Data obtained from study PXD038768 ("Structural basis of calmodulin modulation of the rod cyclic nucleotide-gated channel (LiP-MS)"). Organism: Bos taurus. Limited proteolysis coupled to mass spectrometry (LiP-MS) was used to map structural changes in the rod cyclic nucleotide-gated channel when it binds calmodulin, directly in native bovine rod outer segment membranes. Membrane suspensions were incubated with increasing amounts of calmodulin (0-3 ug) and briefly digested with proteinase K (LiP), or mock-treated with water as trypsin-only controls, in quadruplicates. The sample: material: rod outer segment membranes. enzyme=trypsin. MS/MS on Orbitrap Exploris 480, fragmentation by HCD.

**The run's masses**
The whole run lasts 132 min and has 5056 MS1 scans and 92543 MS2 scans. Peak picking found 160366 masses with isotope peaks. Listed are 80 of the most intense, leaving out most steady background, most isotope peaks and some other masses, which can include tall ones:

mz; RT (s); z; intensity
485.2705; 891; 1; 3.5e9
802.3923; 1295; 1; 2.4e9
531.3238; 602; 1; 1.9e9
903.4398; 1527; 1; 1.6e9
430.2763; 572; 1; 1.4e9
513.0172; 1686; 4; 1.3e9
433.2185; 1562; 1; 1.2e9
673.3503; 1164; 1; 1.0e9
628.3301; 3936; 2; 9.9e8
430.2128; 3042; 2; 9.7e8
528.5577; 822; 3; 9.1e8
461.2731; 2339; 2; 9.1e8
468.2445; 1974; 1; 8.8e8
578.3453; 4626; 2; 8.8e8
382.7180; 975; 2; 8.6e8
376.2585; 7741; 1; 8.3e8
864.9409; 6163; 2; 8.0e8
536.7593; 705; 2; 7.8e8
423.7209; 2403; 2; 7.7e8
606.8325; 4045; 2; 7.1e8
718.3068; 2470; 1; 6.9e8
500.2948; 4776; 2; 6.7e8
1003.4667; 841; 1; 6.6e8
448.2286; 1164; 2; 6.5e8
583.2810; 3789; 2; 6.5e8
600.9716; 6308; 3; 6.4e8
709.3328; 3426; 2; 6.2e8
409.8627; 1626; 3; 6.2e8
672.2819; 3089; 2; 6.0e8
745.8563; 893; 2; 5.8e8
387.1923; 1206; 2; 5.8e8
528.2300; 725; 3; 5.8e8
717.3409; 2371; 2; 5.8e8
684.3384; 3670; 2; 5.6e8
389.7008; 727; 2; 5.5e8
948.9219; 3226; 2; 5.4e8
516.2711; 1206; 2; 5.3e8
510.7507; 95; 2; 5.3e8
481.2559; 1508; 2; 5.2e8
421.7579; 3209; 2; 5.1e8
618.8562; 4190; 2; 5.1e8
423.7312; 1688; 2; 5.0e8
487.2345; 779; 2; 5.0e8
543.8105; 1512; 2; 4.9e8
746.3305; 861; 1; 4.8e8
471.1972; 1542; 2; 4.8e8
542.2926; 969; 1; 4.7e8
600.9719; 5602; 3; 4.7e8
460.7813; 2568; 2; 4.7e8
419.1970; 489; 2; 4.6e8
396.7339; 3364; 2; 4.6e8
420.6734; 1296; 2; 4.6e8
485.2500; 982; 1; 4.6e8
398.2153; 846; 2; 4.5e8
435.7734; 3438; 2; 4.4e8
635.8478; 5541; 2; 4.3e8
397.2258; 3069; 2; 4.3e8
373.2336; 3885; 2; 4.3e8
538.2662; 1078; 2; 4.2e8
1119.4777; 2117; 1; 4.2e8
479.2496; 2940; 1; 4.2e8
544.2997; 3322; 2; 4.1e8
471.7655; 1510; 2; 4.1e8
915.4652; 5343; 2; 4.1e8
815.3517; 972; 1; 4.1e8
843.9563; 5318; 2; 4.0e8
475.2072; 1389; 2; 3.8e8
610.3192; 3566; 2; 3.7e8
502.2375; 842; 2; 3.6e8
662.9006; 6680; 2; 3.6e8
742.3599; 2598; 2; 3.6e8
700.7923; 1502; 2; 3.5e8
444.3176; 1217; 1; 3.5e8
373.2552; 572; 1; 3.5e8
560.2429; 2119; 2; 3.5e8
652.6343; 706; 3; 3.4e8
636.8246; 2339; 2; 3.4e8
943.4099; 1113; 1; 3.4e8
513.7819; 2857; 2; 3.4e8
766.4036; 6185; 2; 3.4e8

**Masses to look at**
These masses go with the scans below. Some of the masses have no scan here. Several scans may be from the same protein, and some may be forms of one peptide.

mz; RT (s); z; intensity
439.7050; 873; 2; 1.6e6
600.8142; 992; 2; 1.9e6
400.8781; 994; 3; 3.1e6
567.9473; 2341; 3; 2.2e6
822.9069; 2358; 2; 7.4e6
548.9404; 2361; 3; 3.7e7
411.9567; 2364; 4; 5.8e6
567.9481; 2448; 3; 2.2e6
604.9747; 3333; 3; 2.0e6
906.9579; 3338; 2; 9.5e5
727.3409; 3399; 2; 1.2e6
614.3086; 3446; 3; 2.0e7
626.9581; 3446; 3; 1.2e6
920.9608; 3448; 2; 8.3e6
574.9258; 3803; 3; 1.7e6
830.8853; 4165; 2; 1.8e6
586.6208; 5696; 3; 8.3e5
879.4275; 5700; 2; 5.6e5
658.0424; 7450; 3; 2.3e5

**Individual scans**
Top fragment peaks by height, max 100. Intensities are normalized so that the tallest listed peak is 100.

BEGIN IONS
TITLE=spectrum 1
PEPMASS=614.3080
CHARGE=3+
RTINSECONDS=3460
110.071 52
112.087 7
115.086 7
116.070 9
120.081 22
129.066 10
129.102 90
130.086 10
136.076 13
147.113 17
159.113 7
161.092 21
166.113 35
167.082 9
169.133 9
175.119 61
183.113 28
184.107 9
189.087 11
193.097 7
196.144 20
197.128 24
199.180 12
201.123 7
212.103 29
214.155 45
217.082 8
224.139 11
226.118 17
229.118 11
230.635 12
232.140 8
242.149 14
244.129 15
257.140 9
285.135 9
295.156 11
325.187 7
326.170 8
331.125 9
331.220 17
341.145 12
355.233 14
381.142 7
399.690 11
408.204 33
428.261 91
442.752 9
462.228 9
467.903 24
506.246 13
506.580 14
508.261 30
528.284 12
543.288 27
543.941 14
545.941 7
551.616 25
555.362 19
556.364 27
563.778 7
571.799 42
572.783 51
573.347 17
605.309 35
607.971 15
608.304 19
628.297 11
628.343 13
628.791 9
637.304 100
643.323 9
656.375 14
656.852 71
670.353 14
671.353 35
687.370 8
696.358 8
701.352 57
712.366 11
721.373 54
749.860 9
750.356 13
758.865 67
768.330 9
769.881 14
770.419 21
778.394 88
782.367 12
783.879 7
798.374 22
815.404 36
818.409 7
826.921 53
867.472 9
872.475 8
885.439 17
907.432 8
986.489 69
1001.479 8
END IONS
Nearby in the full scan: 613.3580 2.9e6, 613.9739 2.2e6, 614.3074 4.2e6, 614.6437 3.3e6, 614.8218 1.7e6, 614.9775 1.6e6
Assigned peaks: 175.12 is y1 +R, 331.22 is y2 +R, 166.11 is y2++, 230.64 is y3++ +E, 573.35 is y4 +I, 442.75 is y7++ +PVD, 528.28 is y9++ +GN, 571.80 is y10++ +S, 628.34 is y11++ +L, 656.85 is y12++ +G, 721.37 is y13++ +E, 778.39 is y14++ +N, 826.92 is y15++ +P, 551.62 is y15+++, 189.09 is b2 +TS, 671.35 is y5-NH3, 770.42 is y6-NH3, 867.47 is y7-NH3, 712.37 is y13-H2O++, 769.88 is y14-NH3++, 818.41 is y15-NH3++, 161.09 is a2, 608.30 is precursor-H2O+++, 341.15 is int PNE, 112.09 is imm. R-NH3
ID: TSPNEGLSGNPVDIERR, 99%
From: Calcium-transporting ATPase (ATP2B1, A0A3Q1ND98)

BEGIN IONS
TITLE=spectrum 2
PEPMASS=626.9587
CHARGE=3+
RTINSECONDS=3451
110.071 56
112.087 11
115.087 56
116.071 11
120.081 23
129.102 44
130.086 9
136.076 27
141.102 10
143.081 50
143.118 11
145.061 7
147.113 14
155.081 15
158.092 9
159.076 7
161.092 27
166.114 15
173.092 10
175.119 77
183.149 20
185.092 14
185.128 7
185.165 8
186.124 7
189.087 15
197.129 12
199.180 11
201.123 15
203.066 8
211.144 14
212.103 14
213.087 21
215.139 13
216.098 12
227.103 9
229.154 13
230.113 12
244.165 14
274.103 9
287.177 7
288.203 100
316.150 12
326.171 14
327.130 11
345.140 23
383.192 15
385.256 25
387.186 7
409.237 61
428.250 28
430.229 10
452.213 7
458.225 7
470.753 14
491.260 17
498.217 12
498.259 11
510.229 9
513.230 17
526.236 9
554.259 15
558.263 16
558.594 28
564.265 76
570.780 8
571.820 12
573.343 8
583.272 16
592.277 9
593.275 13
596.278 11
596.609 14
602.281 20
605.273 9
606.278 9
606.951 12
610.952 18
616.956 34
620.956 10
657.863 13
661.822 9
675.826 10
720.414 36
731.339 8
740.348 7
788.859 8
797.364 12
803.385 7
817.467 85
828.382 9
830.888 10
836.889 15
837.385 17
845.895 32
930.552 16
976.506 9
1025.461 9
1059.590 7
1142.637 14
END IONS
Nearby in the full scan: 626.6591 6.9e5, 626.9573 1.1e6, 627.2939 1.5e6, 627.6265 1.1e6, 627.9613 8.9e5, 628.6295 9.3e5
Assigned peaks: 175.12 is y1 +R, 166.11 is y2++ +R, 573.34 is y4 +IE, 287.18 is y4++, 675.83 is y12++, 740.35 is y13++ +E, 797.36 is y14++ +N, 845.90 is y15++ +P, 564.27 is y15+++, 593.28 is y16+++ +S, 189.09 is b2 +TS, 158.09 is y1-NH3, 510.23 is y8-NH3++, 731.34 is y13-H2O++, 788.86 is y14-NH3++, 836.89 is y15-H2O++, 837.39 is y15-NH3++, 161.09 is a2, 620.96 is precursor-H2O+++, 112.09 is imm. R-NH3
ID: TSPNEGLSGNPVDIERR with a calcium ion in place of two protons (+37.947 Da); the site is not settled, 40%; something else, 60%
From: Calcium-transporting ATPase (ATP2B1, A0A3Q1ND98), if the peptide is right

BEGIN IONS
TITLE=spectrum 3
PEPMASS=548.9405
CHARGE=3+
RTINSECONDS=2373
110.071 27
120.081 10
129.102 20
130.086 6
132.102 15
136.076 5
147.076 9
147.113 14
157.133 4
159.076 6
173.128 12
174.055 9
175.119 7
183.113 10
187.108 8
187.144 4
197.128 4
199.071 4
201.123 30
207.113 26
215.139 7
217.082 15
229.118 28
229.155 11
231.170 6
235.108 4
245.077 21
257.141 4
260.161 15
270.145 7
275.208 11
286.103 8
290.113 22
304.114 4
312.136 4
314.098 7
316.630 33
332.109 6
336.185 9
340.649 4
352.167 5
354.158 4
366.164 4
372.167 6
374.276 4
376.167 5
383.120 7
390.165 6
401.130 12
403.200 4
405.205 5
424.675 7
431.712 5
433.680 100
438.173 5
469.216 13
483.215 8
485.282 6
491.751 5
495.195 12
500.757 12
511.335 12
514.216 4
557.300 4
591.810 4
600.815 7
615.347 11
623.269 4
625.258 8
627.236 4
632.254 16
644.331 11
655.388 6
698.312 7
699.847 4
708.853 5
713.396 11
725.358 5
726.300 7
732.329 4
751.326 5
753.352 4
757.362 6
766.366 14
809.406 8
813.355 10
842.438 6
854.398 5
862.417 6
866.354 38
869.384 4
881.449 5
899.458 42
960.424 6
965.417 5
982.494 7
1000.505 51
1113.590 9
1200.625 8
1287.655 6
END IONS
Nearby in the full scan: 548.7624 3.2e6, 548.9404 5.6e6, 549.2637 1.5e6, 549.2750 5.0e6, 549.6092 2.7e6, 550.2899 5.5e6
Assigned peaks: 147.11 is y1 +K, 275.21 is y2 +K, 374.28 is y3 +V, 511.34 is y4 +H, 713.40 is y6 +SD, 842.44 is y7 +E, 899.46 is y8 +G, 1000.51 is y9 +T, 500.76 is y9++, 1113.59 is y10 +L, 557.30 is y10++, 1200.63 is y11 +S, 600.82 is y11++, 1287.66 is y12 +S, 644.33 is y12++, 708.85 is y13++ +E, 766.37 is y14++ +D, 229.12 is b2 +ID, 129.10 is y1-H2O, 130.09 is y1-NH3, 881.45 is y8-H2O, 982.49 is y9-H2O, 491.75 is y9-H2O++, 591.81 is y11-H2O++, 699.85 is y13-H2O++, 757.36 is y14-H2O++, 514.22 is b5-H2O, 201.12 is a2, 286.10 is int ESS-H2O, 304.11 is int ESS, 314.10 is int DES-H2O, 332.11 is int DES, 110.07 is imm. H
ID: IDESSLTGESDHVKK, 99%
From: Calcium-transporting ATPase (ATP2B1, A0A3Q1ND98)

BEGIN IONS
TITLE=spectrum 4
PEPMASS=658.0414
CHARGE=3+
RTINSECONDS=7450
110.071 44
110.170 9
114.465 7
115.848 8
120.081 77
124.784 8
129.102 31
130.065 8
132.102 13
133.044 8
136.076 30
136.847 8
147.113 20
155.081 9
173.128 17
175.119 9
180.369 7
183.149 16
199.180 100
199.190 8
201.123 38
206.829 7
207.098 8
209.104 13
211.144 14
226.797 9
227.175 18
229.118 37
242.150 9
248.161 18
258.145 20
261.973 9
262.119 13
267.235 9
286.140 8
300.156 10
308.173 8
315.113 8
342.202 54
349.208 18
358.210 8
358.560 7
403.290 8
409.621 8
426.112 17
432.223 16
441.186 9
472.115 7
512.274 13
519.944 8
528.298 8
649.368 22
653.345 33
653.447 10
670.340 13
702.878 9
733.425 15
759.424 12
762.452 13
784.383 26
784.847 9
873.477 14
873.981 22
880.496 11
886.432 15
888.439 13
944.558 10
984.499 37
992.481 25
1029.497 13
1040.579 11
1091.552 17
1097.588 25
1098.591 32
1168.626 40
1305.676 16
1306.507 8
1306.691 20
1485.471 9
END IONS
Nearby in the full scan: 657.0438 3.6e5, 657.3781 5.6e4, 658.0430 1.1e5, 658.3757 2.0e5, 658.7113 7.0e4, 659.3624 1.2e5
Assigned peaks: 147.11 is y1 +K, 248.16 is y2 +T, 349.21 is y3 +T, 512.27 is y4 +Y, 670.34 is y6 +SA, 784.38 is y7 +N, 984.50 is y9 +SI, 1097.59 is y10 +I, 1168.63 is y11 +A, 1305.68 is y12 +H, 653.35 is y12++, 702.88 is y13++ +V, 759.42 is y14++ +L, 873.48 is y16++ +DI, 227.18 is b2 +IL, 342.20 is b3 +D, 129.10 is y1-H2O, 199.18 is a2, 308.17 is int VHA, 110.07 is imm. H, 136.08 is imm. Y, 873.98 is y16++ isotope, 1098.59 is y10 isotope, 1306.69 is y12 isotope
ID: ILDILVHAISINSAYTTK, 99%
From: a variant or close relative of Calcium-transporting ATPase (ATP2B1, A0A3Q1ND98)

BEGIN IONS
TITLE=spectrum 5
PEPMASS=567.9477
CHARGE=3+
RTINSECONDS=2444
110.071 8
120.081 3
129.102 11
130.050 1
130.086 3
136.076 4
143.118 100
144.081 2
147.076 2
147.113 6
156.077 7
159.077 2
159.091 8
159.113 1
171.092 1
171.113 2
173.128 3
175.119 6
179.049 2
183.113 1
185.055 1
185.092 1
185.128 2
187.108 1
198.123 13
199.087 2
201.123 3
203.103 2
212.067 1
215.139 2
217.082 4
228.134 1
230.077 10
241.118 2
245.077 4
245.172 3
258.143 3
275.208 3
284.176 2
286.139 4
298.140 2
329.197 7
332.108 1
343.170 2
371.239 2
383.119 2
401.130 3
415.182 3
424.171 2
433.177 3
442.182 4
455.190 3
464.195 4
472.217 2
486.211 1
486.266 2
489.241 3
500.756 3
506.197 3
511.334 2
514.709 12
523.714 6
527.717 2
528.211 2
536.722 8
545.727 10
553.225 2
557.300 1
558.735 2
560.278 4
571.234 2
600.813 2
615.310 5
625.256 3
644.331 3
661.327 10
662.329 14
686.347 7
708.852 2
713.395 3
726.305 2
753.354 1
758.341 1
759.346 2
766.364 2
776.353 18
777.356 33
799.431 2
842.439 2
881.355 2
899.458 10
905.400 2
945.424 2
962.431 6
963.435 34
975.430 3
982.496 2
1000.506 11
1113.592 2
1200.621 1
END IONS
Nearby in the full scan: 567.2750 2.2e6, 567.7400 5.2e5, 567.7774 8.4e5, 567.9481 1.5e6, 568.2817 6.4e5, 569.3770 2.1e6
Relative to scan 3, this peptide measures about 57.02 Da heavier. Shared peaks include scan 3's y9++, y10, y10++, y11, y11++, y12++, y13++ and y14++. Shifted by that mass: that scan's b2 to 286.14.
Assigned peaks: 147.11 is y1 +K, 275.21 is y2 +K, 511.33 is y4 +HV, 713.40 is y6 +SD, 842.44 is y7 +E, 899.46 is y8 +G, 1000.51 is y9 +T, 500.76 is y9++, 1113.59 is y10 +L, 557.30 is y10++, 1200.62 is y11 +S, 600.81 is y11++, 644.33 is y12++ +S, 708.85 is y13++ +E, 766.36 is y14++ +D, 171.11 is b1 +[Carbamidomethyl]-I, 286.14 is b2 +D, 415.18 is b3 +E, 129.10 is y1-H2O, 130.09 is y1-NH3, 982.50 is y9-H2O, 571.23 is b5-H2O, 143.12 is a1, 258.14 is a2, 332.11 is int DES, 110.07 is imm. H
ID: [Carbamidomethyl]-IDESSLTGESDHVKK, 85%; something else, 15%
From: Calcium-transporting ATPase (ATP2B1, A0A3Q1ND98)

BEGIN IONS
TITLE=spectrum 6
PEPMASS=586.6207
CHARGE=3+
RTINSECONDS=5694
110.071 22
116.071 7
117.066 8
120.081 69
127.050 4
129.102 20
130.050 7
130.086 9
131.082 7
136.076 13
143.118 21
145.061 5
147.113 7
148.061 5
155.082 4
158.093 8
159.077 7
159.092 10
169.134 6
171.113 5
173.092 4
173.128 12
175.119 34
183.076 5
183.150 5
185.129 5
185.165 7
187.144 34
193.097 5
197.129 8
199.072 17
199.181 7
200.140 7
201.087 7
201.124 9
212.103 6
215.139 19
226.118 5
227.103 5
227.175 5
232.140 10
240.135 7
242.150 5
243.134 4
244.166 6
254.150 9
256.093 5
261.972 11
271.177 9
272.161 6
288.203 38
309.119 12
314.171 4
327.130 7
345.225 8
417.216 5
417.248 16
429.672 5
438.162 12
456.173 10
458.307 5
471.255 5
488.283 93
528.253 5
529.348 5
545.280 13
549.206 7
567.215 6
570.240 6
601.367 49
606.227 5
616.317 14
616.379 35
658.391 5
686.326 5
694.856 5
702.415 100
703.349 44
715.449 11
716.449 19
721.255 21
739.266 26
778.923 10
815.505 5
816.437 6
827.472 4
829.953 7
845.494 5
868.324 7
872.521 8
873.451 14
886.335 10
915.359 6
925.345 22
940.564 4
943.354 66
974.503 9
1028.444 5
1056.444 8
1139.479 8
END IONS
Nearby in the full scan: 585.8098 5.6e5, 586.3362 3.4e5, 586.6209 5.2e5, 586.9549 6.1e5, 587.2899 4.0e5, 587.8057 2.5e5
Assigned peaks: 175.12 is y1 +R, 288.20 is y2 +L, 417.25 is y3 +E, 488.28 is y4 +A, 601.37 is y5 +L, 702.42 is y6 +T, 815.51 is y7 +I, 872.52 is y8 +G, 201.09 is b2 +EA, 567.22 is b5 +NHD, 739.27 is b7 +GD, 886.34 is b8 +F, 943.35 is b9 +G, 1056.44 is b10 +I, 158.09 is y1-NH3, 271.18 is y2-NH3, 471.26 is y4-NH3, 183.08 is b2-H2O, 549.21 is b5-H2O, 606.23 is b6-H2O, 721.26 is b7-H2O, 868.32 is b8-H2O, 925.35 is b9-H2O, 1139.48 is b11-H2O, 570.24 is b11-H2O++, 173.09 is a2, 915.36 is a9, 1028.44 is a10, 143.12 is int GI-CO, 171.11 is int GI, 185.13 is int LA, 187.14 is int IT-CO, 197.13 is int IT-H2O, 215.14 is int IT, 243.13 is int EL, 254.15 is int GIT-H2O, 272.16 is int GIT, 314.17 is int LAE, 110.07 is imm. H, 120.08 is imm. F
ID: EANHDGDFGITLAELR, 99%
From: Calcium-transporting ATPase (ATP2B1, A0A3Q1ND98)

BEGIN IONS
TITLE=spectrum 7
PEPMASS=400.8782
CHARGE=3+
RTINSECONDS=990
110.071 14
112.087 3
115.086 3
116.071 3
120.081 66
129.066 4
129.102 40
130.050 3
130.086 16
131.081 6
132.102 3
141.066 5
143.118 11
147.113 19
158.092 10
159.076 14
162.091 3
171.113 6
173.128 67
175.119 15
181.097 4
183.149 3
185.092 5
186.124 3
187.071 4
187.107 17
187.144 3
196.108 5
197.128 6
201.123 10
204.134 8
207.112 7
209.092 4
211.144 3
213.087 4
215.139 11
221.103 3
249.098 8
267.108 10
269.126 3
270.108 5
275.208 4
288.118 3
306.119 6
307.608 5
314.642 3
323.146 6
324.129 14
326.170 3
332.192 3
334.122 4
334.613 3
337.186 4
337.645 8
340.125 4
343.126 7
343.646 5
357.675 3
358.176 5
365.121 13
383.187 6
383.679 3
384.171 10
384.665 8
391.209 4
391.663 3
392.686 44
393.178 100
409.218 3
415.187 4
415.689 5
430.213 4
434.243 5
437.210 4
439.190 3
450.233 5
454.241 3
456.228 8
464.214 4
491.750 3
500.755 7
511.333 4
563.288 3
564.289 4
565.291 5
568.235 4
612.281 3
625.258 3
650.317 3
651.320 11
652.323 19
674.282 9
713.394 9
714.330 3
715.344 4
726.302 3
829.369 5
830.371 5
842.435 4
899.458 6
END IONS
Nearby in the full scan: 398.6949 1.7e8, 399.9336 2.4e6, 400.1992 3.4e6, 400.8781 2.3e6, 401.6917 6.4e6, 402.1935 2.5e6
Compared with scan 3, this peptide measures about 444.19 Da lighter. The peaks in common include that scan's y1, y2, y4, y6, y7, y8 and y9++.
Assigned peaks: 147.11 is y1 +K, 275.21 is y2 +K, 511.33 is y4 +HV, 713.39 is y6 +SD, 842.44 is y7 +E, 899.46 is y8 +G, 450.23 is y8++, 500.76 is y9++ +T, 201.12 is b2 +SL, 129.10 is y1-H2O, 130.09 is y1-NH3, 491.75 is y9-H2O++, 173.13 is a2, 110.07 is imm. H
ID: SLTGESDHVKK, 90%
From: Calcium-transporting ATPase (ATP2B1, A0A3Q1ND98)

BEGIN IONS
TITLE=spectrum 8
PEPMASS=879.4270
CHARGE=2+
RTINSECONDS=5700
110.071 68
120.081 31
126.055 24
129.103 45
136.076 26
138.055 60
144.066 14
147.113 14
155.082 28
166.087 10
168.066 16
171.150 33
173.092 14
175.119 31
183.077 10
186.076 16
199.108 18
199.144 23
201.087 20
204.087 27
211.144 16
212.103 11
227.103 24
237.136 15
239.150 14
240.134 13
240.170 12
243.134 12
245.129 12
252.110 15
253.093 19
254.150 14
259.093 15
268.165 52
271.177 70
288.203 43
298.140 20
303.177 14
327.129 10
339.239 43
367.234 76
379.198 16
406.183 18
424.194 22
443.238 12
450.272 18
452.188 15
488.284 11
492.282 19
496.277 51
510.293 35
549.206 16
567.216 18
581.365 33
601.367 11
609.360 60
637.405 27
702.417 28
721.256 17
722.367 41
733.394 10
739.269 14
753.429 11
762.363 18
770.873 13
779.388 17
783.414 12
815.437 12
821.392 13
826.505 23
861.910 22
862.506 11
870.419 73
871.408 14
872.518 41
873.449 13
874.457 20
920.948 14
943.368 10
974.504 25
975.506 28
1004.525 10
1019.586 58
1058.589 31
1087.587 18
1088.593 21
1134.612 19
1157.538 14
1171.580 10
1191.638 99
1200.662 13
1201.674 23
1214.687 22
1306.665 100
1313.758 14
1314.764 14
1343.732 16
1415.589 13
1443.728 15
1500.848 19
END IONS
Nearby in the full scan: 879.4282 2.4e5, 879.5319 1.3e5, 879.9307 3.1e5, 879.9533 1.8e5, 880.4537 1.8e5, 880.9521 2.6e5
The same neutral mass as scan 6, at another charge and at about the same time. The peaks in common include that scan's b5, b7, y1, y2, y4, y5, y6 and y8.
Assigned peaks: 175.12 is y1 +R, 288.20 is y2 +L, 488.28 is y4 +AE, 601.37 is y5 +L, 702.42 is y6 +T, 872.52 is y8 +GI, 1019.59 is y9 +F, 510.29 is y9++, 1134.61 is y10 +D, 1191.64 is y11 +G, 1306.67 is y12 +D, 1443.73 is y13 +H, 722.37 is y13++, 779.39 is y14++ +N, 201.09 is b2 +EA, 452.19 is b4 +NH, 567.22 is b5 +D, 739.27 is b7 +GD, 271.18 is y2-NH3, 770.87 is y14-NH3++, 183.08 is b2-H2O, 549.21 is b5-H2O, 721.26 is b7-H2O, 173.09 is a2, 424.19 is a4, 870.42 is precursor-H2O++, 110.07 is imm. H, 120.08 is imm. F
ID: EANHDGDFGITLAELR, 99%
From: Calcium-transporting ATPase (ATP2B1, A0A3Q1ND98)

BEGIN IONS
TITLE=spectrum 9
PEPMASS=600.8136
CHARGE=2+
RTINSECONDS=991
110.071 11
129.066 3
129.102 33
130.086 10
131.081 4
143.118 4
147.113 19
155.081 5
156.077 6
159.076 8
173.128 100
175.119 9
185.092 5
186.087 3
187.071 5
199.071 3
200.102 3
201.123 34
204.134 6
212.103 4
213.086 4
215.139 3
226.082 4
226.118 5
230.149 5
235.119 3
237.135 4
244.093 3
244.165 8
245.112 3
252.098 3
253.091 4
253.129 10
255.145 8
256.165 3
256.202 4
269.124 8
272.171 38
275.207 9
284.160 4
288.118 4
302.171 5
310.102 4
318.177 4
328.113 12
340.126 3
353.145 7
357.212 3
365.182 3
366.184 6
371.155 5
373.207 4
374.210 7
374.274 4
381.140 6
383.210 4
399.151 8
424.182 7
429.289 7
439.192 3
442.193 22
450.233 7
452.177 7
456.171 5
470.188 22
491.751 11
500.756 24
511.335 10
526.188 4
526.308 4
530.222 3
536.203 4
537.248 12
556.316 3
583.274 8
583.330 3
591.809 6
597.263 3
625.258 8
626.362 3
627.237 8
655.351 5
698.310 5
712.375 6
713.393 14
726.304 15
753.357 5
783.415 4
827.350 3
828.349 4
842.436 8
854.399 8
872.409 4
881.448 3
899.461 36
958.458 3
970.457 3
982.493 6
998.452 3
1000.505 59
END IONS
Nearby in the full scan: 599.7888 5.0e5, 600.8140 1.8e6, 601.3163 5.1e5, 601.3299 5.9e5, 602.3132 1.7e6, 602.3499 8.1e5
The same neutral mass as scan 7, in a different charge state and at about the same time. The peaks in common include that scan's y1, y2, y4, y6, y7, y8, y8++ and y9++.
Assigned peaks: 147.11 is y1 +K, 275.21 is y2 +K, 374.27 is y3 +V, 511.34 is y4 +H, 626.36 is y5 +D, 713.39 is y6 +S, 842.44 is y7 +E, 899.46 is y8 +G, 450.23 is y8++, 1000.51 is y9 +T, 500.76 is y9++, 201.12 is b2 +SL, 302.17 is b3 +T, 827.35 is b8, 129.10 is y1-H2O, 130.09 is y1-NH3, 881.45 is y8-H2O, 982.49 is y9-H2O, 491.75 is y9-H2O++, 284.16 is b3-H2O, 173.13 is a2, 591.81 is precursor-H2O++, 131.08 is int TG-CO, 159.08 is int TG, 187.07 is int GE, 215.14 is int LT, 237.14 is int HV, 253.09 is int DH, 288.12 is int TGE, 340.13 is int SDH, 439.19 is int SDHV, 110.07 is imm. H
ID: SLTGESDHVKK, 99%
From: Calcium-transporting ATPase (ATP2B1, A0A3Q1ND98)

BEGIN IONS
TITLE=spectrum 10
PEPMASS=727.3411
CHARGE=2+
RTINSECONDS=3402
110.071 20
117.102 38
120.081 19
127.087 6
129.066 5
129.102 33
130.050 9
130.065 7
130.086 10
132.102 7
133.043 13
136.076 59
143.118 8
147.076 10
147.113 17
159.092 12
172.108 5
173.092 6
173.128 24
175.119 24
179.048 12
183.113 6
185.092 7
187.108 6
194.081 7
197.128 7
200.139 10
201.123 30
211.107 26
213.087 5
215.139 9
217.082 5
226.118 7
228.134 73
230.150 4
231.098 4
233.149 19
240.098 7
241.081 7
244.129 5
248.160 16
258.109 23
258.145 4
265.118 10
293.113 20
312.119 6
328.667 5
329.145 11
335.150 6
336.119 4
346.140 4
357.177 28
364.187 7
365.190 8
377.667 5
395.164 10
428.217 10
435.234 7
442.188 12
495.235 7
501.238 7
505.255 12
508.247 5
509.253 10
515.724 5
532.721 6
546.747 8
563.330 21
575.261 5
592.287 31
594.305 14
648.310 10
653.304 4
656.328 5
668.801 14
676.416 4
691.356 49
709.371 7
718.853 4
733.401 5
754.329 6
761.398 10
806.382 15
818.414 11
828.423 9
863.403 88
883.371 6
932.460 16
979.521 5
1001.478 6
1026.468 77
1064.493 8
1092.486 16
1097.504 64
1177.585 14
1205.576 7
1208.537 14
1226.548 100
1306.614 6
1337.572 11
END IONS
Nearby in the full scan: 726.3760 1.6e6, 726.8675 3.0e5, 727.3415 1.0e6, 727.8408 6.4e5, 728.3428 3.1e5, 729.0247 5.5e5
Assigned peaks: 175.12 is y1 +R, 335.15 is y2 +C[Carbamidomethyl], 505.26 is y4 +GL, 592.29 is y5 +S, 691.36 is y6 +V, 806.38 is y7 +D, 863.40 is y8 +G, 1026.47 is y9 +Y, 1097.50 is y10 +A, 1226.55 is y11 +E, 228.13 is b2 +VQ, 357.18 is b3 +E, 428.22 is b4 +A, 575.26 is y5-NH3, 1208.54 is y11-H2O, 1337.57 is y12-NH3, 668.80 is y12-H2O++, 211.11 is b2-NH3, 200.14 is a2, 187.11 is int VS, 226.12 is int VSG-H2O, 240.10 is int QE-H2O, 244.13 is int VSG, 258.11 is int QE, 258.15 is int SGL, 329.15 is int QEA, 336.12 is int YGD, 133.04 is imm. C(cam), 136.08 is imm. Y
ID: VQEAYGDVSGLC[Carbamidomethyl]R, 99%
From: a variant or close relative of Calcium-transporting ATPase (ATP2B1, A0A3Q1ND98)

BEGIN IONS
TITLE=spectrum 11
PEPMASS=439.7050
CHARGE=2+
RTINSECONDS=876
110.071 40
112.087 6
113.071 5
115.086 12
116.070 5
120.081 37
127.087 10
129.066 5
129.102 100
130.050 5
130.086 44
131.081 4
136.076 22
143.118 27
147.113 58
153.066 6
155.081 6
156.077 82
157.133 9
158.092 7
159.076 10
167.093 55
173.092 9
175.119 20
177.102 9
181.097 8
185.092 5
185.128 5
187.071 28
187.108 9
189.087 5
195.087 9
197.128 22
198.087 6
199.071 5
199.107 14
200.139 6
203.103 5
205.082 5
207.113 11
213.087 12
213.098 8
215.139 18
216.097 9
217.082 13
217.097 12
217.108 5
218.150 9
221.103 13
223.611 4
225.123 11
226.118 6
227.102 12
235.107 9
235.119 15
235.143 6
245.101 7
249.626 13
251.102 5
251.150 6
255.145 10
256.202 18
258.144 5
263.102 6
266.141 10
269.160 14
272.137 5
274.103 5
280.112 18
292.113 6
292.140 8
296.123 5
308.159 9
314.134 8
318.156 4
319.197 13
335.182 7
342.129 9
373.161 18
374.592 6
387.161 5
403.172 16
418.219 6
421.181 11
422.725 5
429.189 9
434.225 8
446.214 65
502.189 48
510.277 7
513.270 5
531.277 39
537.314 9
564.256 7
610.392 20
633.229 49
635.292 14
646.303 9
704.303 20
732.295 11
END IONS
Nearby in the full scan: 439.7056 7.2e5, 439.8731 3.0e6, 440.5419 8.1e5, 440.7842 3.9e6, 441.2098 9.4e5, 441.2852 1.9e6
Assigned peaks: 147.11 is y1 +K, 272.14 is b2 +DR, 387.16 is b3 +D, 502.19 is b4 +D, 633.23 is b5 +M, 732.30 is b6 +V, 129.10 is y1-H2O, 130.09 is y1-NH3, 704.30 is a6, 112.09 is imm. R-NH3
ID: DRDDMVK, 85%; something else, 15%
From: a variant or close relative of Calcium-transporting ATPase (ATP2B1, A0A3Q1ND98)

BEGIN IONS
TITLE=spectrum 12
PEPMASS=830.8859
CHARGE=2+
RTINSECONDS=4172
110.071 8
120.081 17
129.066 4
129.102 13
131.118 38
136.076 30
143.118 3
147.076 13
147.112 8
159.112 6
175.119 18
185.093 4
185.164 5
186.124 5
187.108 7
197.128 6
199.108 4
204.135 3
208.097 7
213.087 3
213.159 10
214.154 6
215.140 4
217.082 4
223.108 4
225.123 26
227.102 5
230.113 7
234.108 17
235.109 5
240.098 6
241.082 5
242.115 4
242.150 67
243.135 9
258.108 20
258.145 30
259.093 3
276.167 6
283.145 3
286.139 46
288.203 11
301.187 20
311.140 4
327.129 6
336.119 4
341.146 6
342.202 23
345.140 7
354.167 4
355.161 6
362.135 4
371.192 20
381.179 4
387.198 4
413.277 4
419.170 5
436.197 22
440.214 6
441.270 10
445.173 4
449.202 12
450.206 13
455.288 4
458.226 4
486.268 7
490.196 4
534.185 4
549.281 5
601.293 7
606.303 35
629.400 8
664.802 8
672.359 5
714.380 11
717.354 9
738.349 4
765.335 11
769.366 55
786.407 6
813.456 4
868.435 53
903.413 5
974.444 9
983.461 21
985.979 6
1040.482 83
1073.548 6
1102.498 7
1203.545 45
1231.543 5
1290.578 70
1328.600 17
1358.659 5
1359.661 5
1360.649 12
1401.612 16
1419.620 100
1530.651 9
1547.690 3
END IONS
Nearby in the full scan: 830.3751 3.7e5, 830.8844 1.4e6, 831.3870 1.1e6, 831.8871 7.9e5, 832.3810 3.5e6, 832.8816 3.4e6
Assigned peaks: 175.12 is y1 +R, 276.17 is y2 +T, 436.20 is y3 +C[Carbamidomethyl], 549.28 is y4 +I, 606.30 is y5 +G, 769.37 is y6 +Y, 868.44 is y7 +V, 983.46 is y8 +D, 1040.48 is y9 +G, 1203.55 is y10 +Y, 1290.58 is y11 +S, 1419.62 is y12 +E, 1547.69 is y13 +Q, 242.15 is b2 +IQ, 371.19 is b3 +E, 458.23 is b4 +S, 419.17 is y3-NH3, 1401.61 is y12-H2O, 1530.65 is y13-NH3, 765.34 is y13-H2O++, 225.12 is b2-NH3, 354.17 is b3-NH3, 440.21 is b4-H2O, 214.15 is a2, 217.08 is int ES, 230.11 is int QE-CO, 240.10 is int QE-H2O, 258.11 is int QE, 327.13 is int QES-H2O, 336.12 is int YGD, 345.14 is int QES, 136.08 is imm. Y
ID: IQESYGDVYGIC[Carbamidomethyl]TR, 99%
From: Calcium-transporting ATPase (ATP2B1, A0A3Q1ND98)

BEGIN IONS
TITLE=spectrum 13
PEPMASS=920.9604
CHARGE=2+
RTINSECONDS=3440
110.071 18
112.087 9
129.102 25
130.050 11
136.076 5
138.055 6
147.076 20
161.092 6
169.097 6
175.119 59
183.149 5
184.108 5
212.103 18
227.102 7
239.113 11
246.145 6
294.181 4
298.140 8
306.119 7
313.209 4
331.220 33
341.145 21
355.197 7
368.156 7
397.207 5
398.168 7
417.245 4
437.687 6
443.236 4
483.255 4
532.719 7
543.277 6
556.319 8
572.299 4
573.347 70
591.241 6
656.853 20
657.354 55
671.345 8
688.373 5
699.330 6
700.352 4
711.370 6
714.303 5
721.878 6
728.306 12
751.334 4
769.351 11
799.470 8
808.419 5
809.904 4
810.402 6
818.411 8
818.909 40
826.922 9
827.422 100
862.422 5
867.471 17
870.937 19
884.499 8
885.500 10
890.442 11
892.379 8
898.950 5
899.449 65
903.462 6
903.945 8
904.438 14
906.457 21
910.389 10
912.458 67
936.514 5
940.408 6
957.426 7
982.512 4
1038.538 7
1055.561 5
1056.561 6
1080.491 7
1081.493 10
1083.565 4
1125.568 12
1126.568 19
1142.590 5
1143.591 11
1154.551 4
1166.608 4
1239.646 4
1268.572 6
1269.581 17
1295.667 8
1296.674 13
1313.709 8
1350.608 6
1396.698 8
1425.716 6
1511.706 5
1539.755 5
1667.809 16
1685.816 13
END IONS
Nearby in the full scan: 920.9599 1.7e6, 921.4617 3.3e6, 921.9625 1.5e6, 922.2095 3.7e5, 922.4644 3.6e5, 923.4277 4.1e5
Same neutral mass as scan 1, in a different charge state and at about the same time. Recurring here: that scan's y1, y2, y4, y12++ and y15++.
Assigned peaks: 175.12 is y1 +R, 331.22 is y2 +R, 573.35 is y4 +IE, 688.37 is y5 +D, 884.50 is y7 +PV, 1055.56 is y9 +GN, 1142.59 is y10 +S, 656.85 is y12++ +GL, 826.92 is y15++ +PNE, 699.33 is b7, 957.43 is b10 +SGN, 1268.57 is b13 +PVD, 313.21 is y2-H2O, 443.24 is y3-NH3, 556.32 is y4-NH3, 671.35 is y5-NH3, 867.47 is y7-NH3, 1038.54 is y9-NH3, 1125.57 is y10-NH3, 1295.67 is y12-NH3, 818.41 is y15-NH3++, 940.41 is b10-NH3, 161.09 is a2, 341.15 is int PNE, 398.17 is int PNEG, 112.09 is imm. R-NH3, 1056.56 is y9 isotope
ID: TSPNEGLSGNPVDIERR, 99%
From: Calcium-transporting ATPase (ATP2B1, A0A3Q1ND98)

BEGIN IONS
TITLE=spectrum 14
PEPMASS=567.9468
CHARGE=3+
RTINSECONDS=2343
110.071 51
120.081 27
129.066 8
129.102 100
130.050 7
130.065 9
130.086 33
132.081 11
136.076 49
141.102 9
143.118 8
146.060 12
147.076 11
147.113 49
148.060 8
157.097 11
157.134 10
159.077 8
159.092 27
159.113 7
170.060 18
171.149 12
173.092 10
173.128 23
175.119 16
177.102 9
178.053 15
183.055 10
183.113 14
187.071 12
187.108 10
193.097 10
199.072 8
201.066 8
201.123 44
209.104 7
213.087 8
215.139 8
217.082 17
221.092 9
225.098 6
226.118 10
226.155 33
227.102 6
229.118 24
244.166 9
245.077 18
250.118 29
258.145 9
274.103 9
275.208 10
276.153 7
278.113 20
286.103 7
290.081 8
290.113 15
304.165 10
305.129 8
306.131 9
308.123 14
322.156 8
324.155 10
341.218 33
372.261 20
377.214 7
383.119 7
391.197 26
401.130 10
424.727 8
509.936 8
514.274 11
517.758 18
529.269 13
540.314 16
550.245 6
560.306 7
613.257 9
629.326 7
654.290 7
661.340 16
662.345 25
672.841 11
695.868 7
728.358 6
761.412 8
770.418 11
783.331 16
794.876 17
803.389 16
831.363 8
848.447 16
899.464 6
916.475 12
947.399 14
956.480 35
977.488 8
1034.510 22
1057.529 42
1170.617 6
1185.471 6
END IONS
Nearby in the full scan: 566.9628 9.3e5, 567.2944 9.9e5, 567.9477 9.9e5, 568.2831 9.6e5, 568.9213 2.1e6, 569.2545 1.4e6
Relative to scan 3, this peptide measures about 57.02 Da heavier. The peaks in common include that scan's b2, y1 and y2. Shifted by that mass, divided by the ion's charge: that scan's y6 to 770.42, y7 to 899.46, y8 to 956.48, y9 to 1057.53, y9++ to 529.27.
Assigned peaks: 147.11 is y1 +K, 275.21 is y2 +K, 770.42 is y6, 899.46 is y7 +E, 956.48 is y8 +G, 1057.53 is y9 +T, 529.27 is y9++, 1170.62 is y10 +L, 629.33 is y11++ +S, 672.84 is y12++ +S, 794.88 is y14++ +DE, 229.12 is b2 +ID, 129.10 is y1-H2O, 130.09 is y1-NH3, 201.12 is a2, 274.10 is int GES, 110.07 is imm. H
ID: IDESSLTGESDH[Carbamidomethyl]VKK, 65%; IDESSLTGESD[Carbamidomethyl]HVKK, 10%; something else, 25%
The site of the modification is ambiguous.
From: Calcium-transporting ATPase (ATP2B1, A0A3Q1ND98), if the peptide is right

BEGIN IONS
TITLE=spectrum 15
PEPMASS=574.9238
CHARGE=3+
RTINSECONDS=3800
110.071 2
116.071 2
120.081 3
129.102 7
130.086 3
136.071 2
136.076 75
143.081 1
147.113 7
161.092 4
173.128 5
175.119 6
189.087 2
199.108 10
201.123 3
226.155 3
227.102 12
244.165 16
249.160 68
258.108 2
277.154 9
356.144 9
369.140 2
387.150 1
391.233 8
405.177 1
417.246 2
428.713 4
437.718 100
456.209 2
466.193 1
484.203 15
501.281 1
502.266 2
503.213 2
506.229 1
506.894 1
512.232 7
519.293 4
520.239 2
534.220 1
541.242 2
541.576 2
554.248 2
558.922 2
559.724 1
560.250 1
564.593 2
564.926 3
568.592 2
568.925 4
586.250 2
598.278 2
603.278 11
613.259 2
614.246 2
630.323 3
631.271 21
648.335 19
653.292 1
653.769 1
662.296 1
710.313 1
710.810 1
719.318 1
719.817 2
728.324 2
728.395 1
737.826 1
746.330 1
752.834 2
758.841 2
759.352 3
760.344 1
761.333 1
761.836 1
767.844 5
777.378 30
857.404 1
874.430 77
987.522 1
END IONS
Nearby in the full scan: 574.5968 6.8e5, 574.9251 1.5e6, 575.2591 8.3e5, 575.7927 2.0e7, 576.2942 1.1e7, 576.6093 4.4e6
Assigned peaks: 175.12 is y1 +R, 417.25 is y3 +IE, 728.40 is y6 +PVD, 662.30 is y12++, 719.32 is y13++ +N, 767.84 is y14++ +P, 512.23 is y14+++, 541.24 is y15+++ +S, 189.09 is b2 +TS, 653.29 is y12-H2O++, 710.31 is y13-H2O++, 710.81 is y13-NH3++, 758.84 is y14-H2O++, 161.09 is a2, 568.93 is precursor-H2O+++, 541.58 is y15+++ isotope, 719.82 is y13++ isotope
ID: TSPNEGLSGNPVDIER with a calcium ion in place of two protons (+37.947 Da); the site is not settled, 35%; something else, 65%
From: Calcium-transporting ATPase (ATP2B1, A0A3Q1ND98), if the peptide is right

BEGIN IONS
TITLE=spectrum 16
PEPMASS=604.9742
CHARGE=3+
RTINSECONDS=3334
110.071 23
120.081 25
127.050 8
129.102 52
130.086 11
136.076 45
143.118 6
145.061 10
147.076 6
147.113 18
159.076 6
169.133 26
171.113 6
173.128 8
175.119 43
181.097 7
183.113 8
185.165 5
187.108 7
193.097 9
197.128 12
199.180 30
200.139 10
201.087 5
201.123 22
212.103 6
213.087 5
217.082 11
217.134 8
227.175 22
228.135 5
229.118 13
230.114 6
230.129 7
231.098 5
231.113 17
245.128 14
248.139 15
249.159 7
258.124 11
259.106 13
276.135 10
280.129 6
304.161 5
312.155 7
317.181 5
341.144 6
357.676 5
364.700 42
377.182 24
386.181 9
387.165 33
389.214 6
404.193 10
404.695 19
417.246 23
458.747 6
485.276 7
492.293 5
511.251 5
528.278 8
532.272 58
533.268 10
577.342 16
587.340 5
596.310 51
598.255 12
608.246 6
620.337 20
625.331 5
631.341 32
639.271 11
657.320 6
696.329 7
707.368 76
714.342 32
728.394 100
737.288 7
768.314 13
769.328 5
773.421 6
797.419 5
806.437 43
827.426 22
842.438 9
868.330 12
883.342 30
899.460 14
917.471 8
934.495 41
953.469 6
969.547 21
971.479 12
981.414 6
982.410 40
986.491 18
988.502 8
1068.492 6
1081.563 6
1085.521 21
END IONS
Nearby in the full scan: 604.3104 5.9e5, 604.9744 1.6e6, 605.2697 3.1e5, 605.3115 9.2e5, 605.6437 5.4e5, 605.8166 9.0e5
Assigned peaks: 175.12 is y1 +R, 304.16 is y2 +E, 417.25 is y3 +I, 532.27 is y4 +D, 631.34 is y5 +V, 728.39 is y6 +P, 364.70 is y6++, 842.44 is y7 +N, 899.46 is y8 +G, 986.49 is y9 +S, 317.18 is b3 +KTS, 528.28 is b5 +PN, 657.32 is b6 +E, 714.34 is b7 +G, 357.68 is b7++, 827.43 is b8 +L, 971.48 is b10 +SG, 1085.52 is b11 +N, 258.12 is y4-NH3++, 1081.56 is y10-H2O, 511.25 is b5-NH3, 696.33 is b7-H2O, 953.47 is b10-H2O, 1068.49 is b11-NH3, 312.16 is int PVD, 341.14 is int PNE
ID: KTSPNEGLSGNPVDIER, 99%
From: Calcium-transporting ATPase (ATP2B1, A0A3Q1ND98)

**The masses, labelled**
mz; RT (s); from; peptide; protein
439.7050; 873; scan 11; DRDDMVK; a variant or close relative of ATP2B1
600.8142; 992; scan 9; SLTGESDHVKK; ATP2B1
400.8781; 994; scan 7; SLTGESDHVKK; ATP2B1
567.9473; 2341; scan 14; IDESSLTGESDH[Carbamidomethyl]VKK (uncertain); ATP2B1, if the peptide is right
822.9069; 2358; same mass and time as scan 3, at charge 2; IDESSLTGESDHVKK; ATP2B1
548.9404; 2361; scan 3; IDESSLTGESDHVKK; ATP2B1
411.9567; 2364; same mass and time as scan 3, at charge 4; IDESSLTGESDHVKK; ATP2B1
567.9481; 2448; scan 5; [Carbamidomethyl]-IDESSLTGESDHVKK; ATP2B1
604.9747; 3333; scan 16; KTSPNEGLSGNPVDIER; ATP2B1
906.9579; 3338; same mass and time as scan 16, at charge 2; KTSPNEGLSGNPVDIER; ATP2B1
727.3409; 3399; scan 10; VQEAYGDVSGLC[Carbamidomethyl]R; a variant or close relative of ATP2B1
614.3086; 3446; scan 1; TSPNEGLSGNPVDIERR; ATP2B1
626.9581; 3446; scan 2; TSPNEGLSGNPVDIERR + a calcium ion in place of two protons (+37.947 Da) (site open) (only a guess); ATP2B1, if the peptide is right
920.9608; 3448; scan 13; TSPNEGLSGNPVDIERR; ATP2B1
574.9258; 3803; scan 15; TSPNEGLSGNPVDIER with a calcium ion in place of two protons (+37.947 Da) (unlocalised) (only a guess); ATP2B1, if the peptide is right
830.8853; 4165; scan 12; IQESYGDVYGIC[Carbamidomethyl]TR; ATP2B1
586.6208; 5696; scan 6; EANHDGDFGITLAELR; ATP2B1
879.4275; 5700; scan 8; EANHDGDFGITLAELR; ATP2B1
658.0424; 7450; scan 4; ILDILVHAISINSAYTTK; a variant or close relative of ATP2B1

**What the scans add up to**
- Scans 1, 3, 4, 5, 6, 7, 8, 9, 10, 11, 12, 13 and 16: 9 peptides of Calcium-transporting ATPase (ATP2B1, A0A3Q1ND98) or of its close relatives. Scans 2, 14 and 15 may belong here too.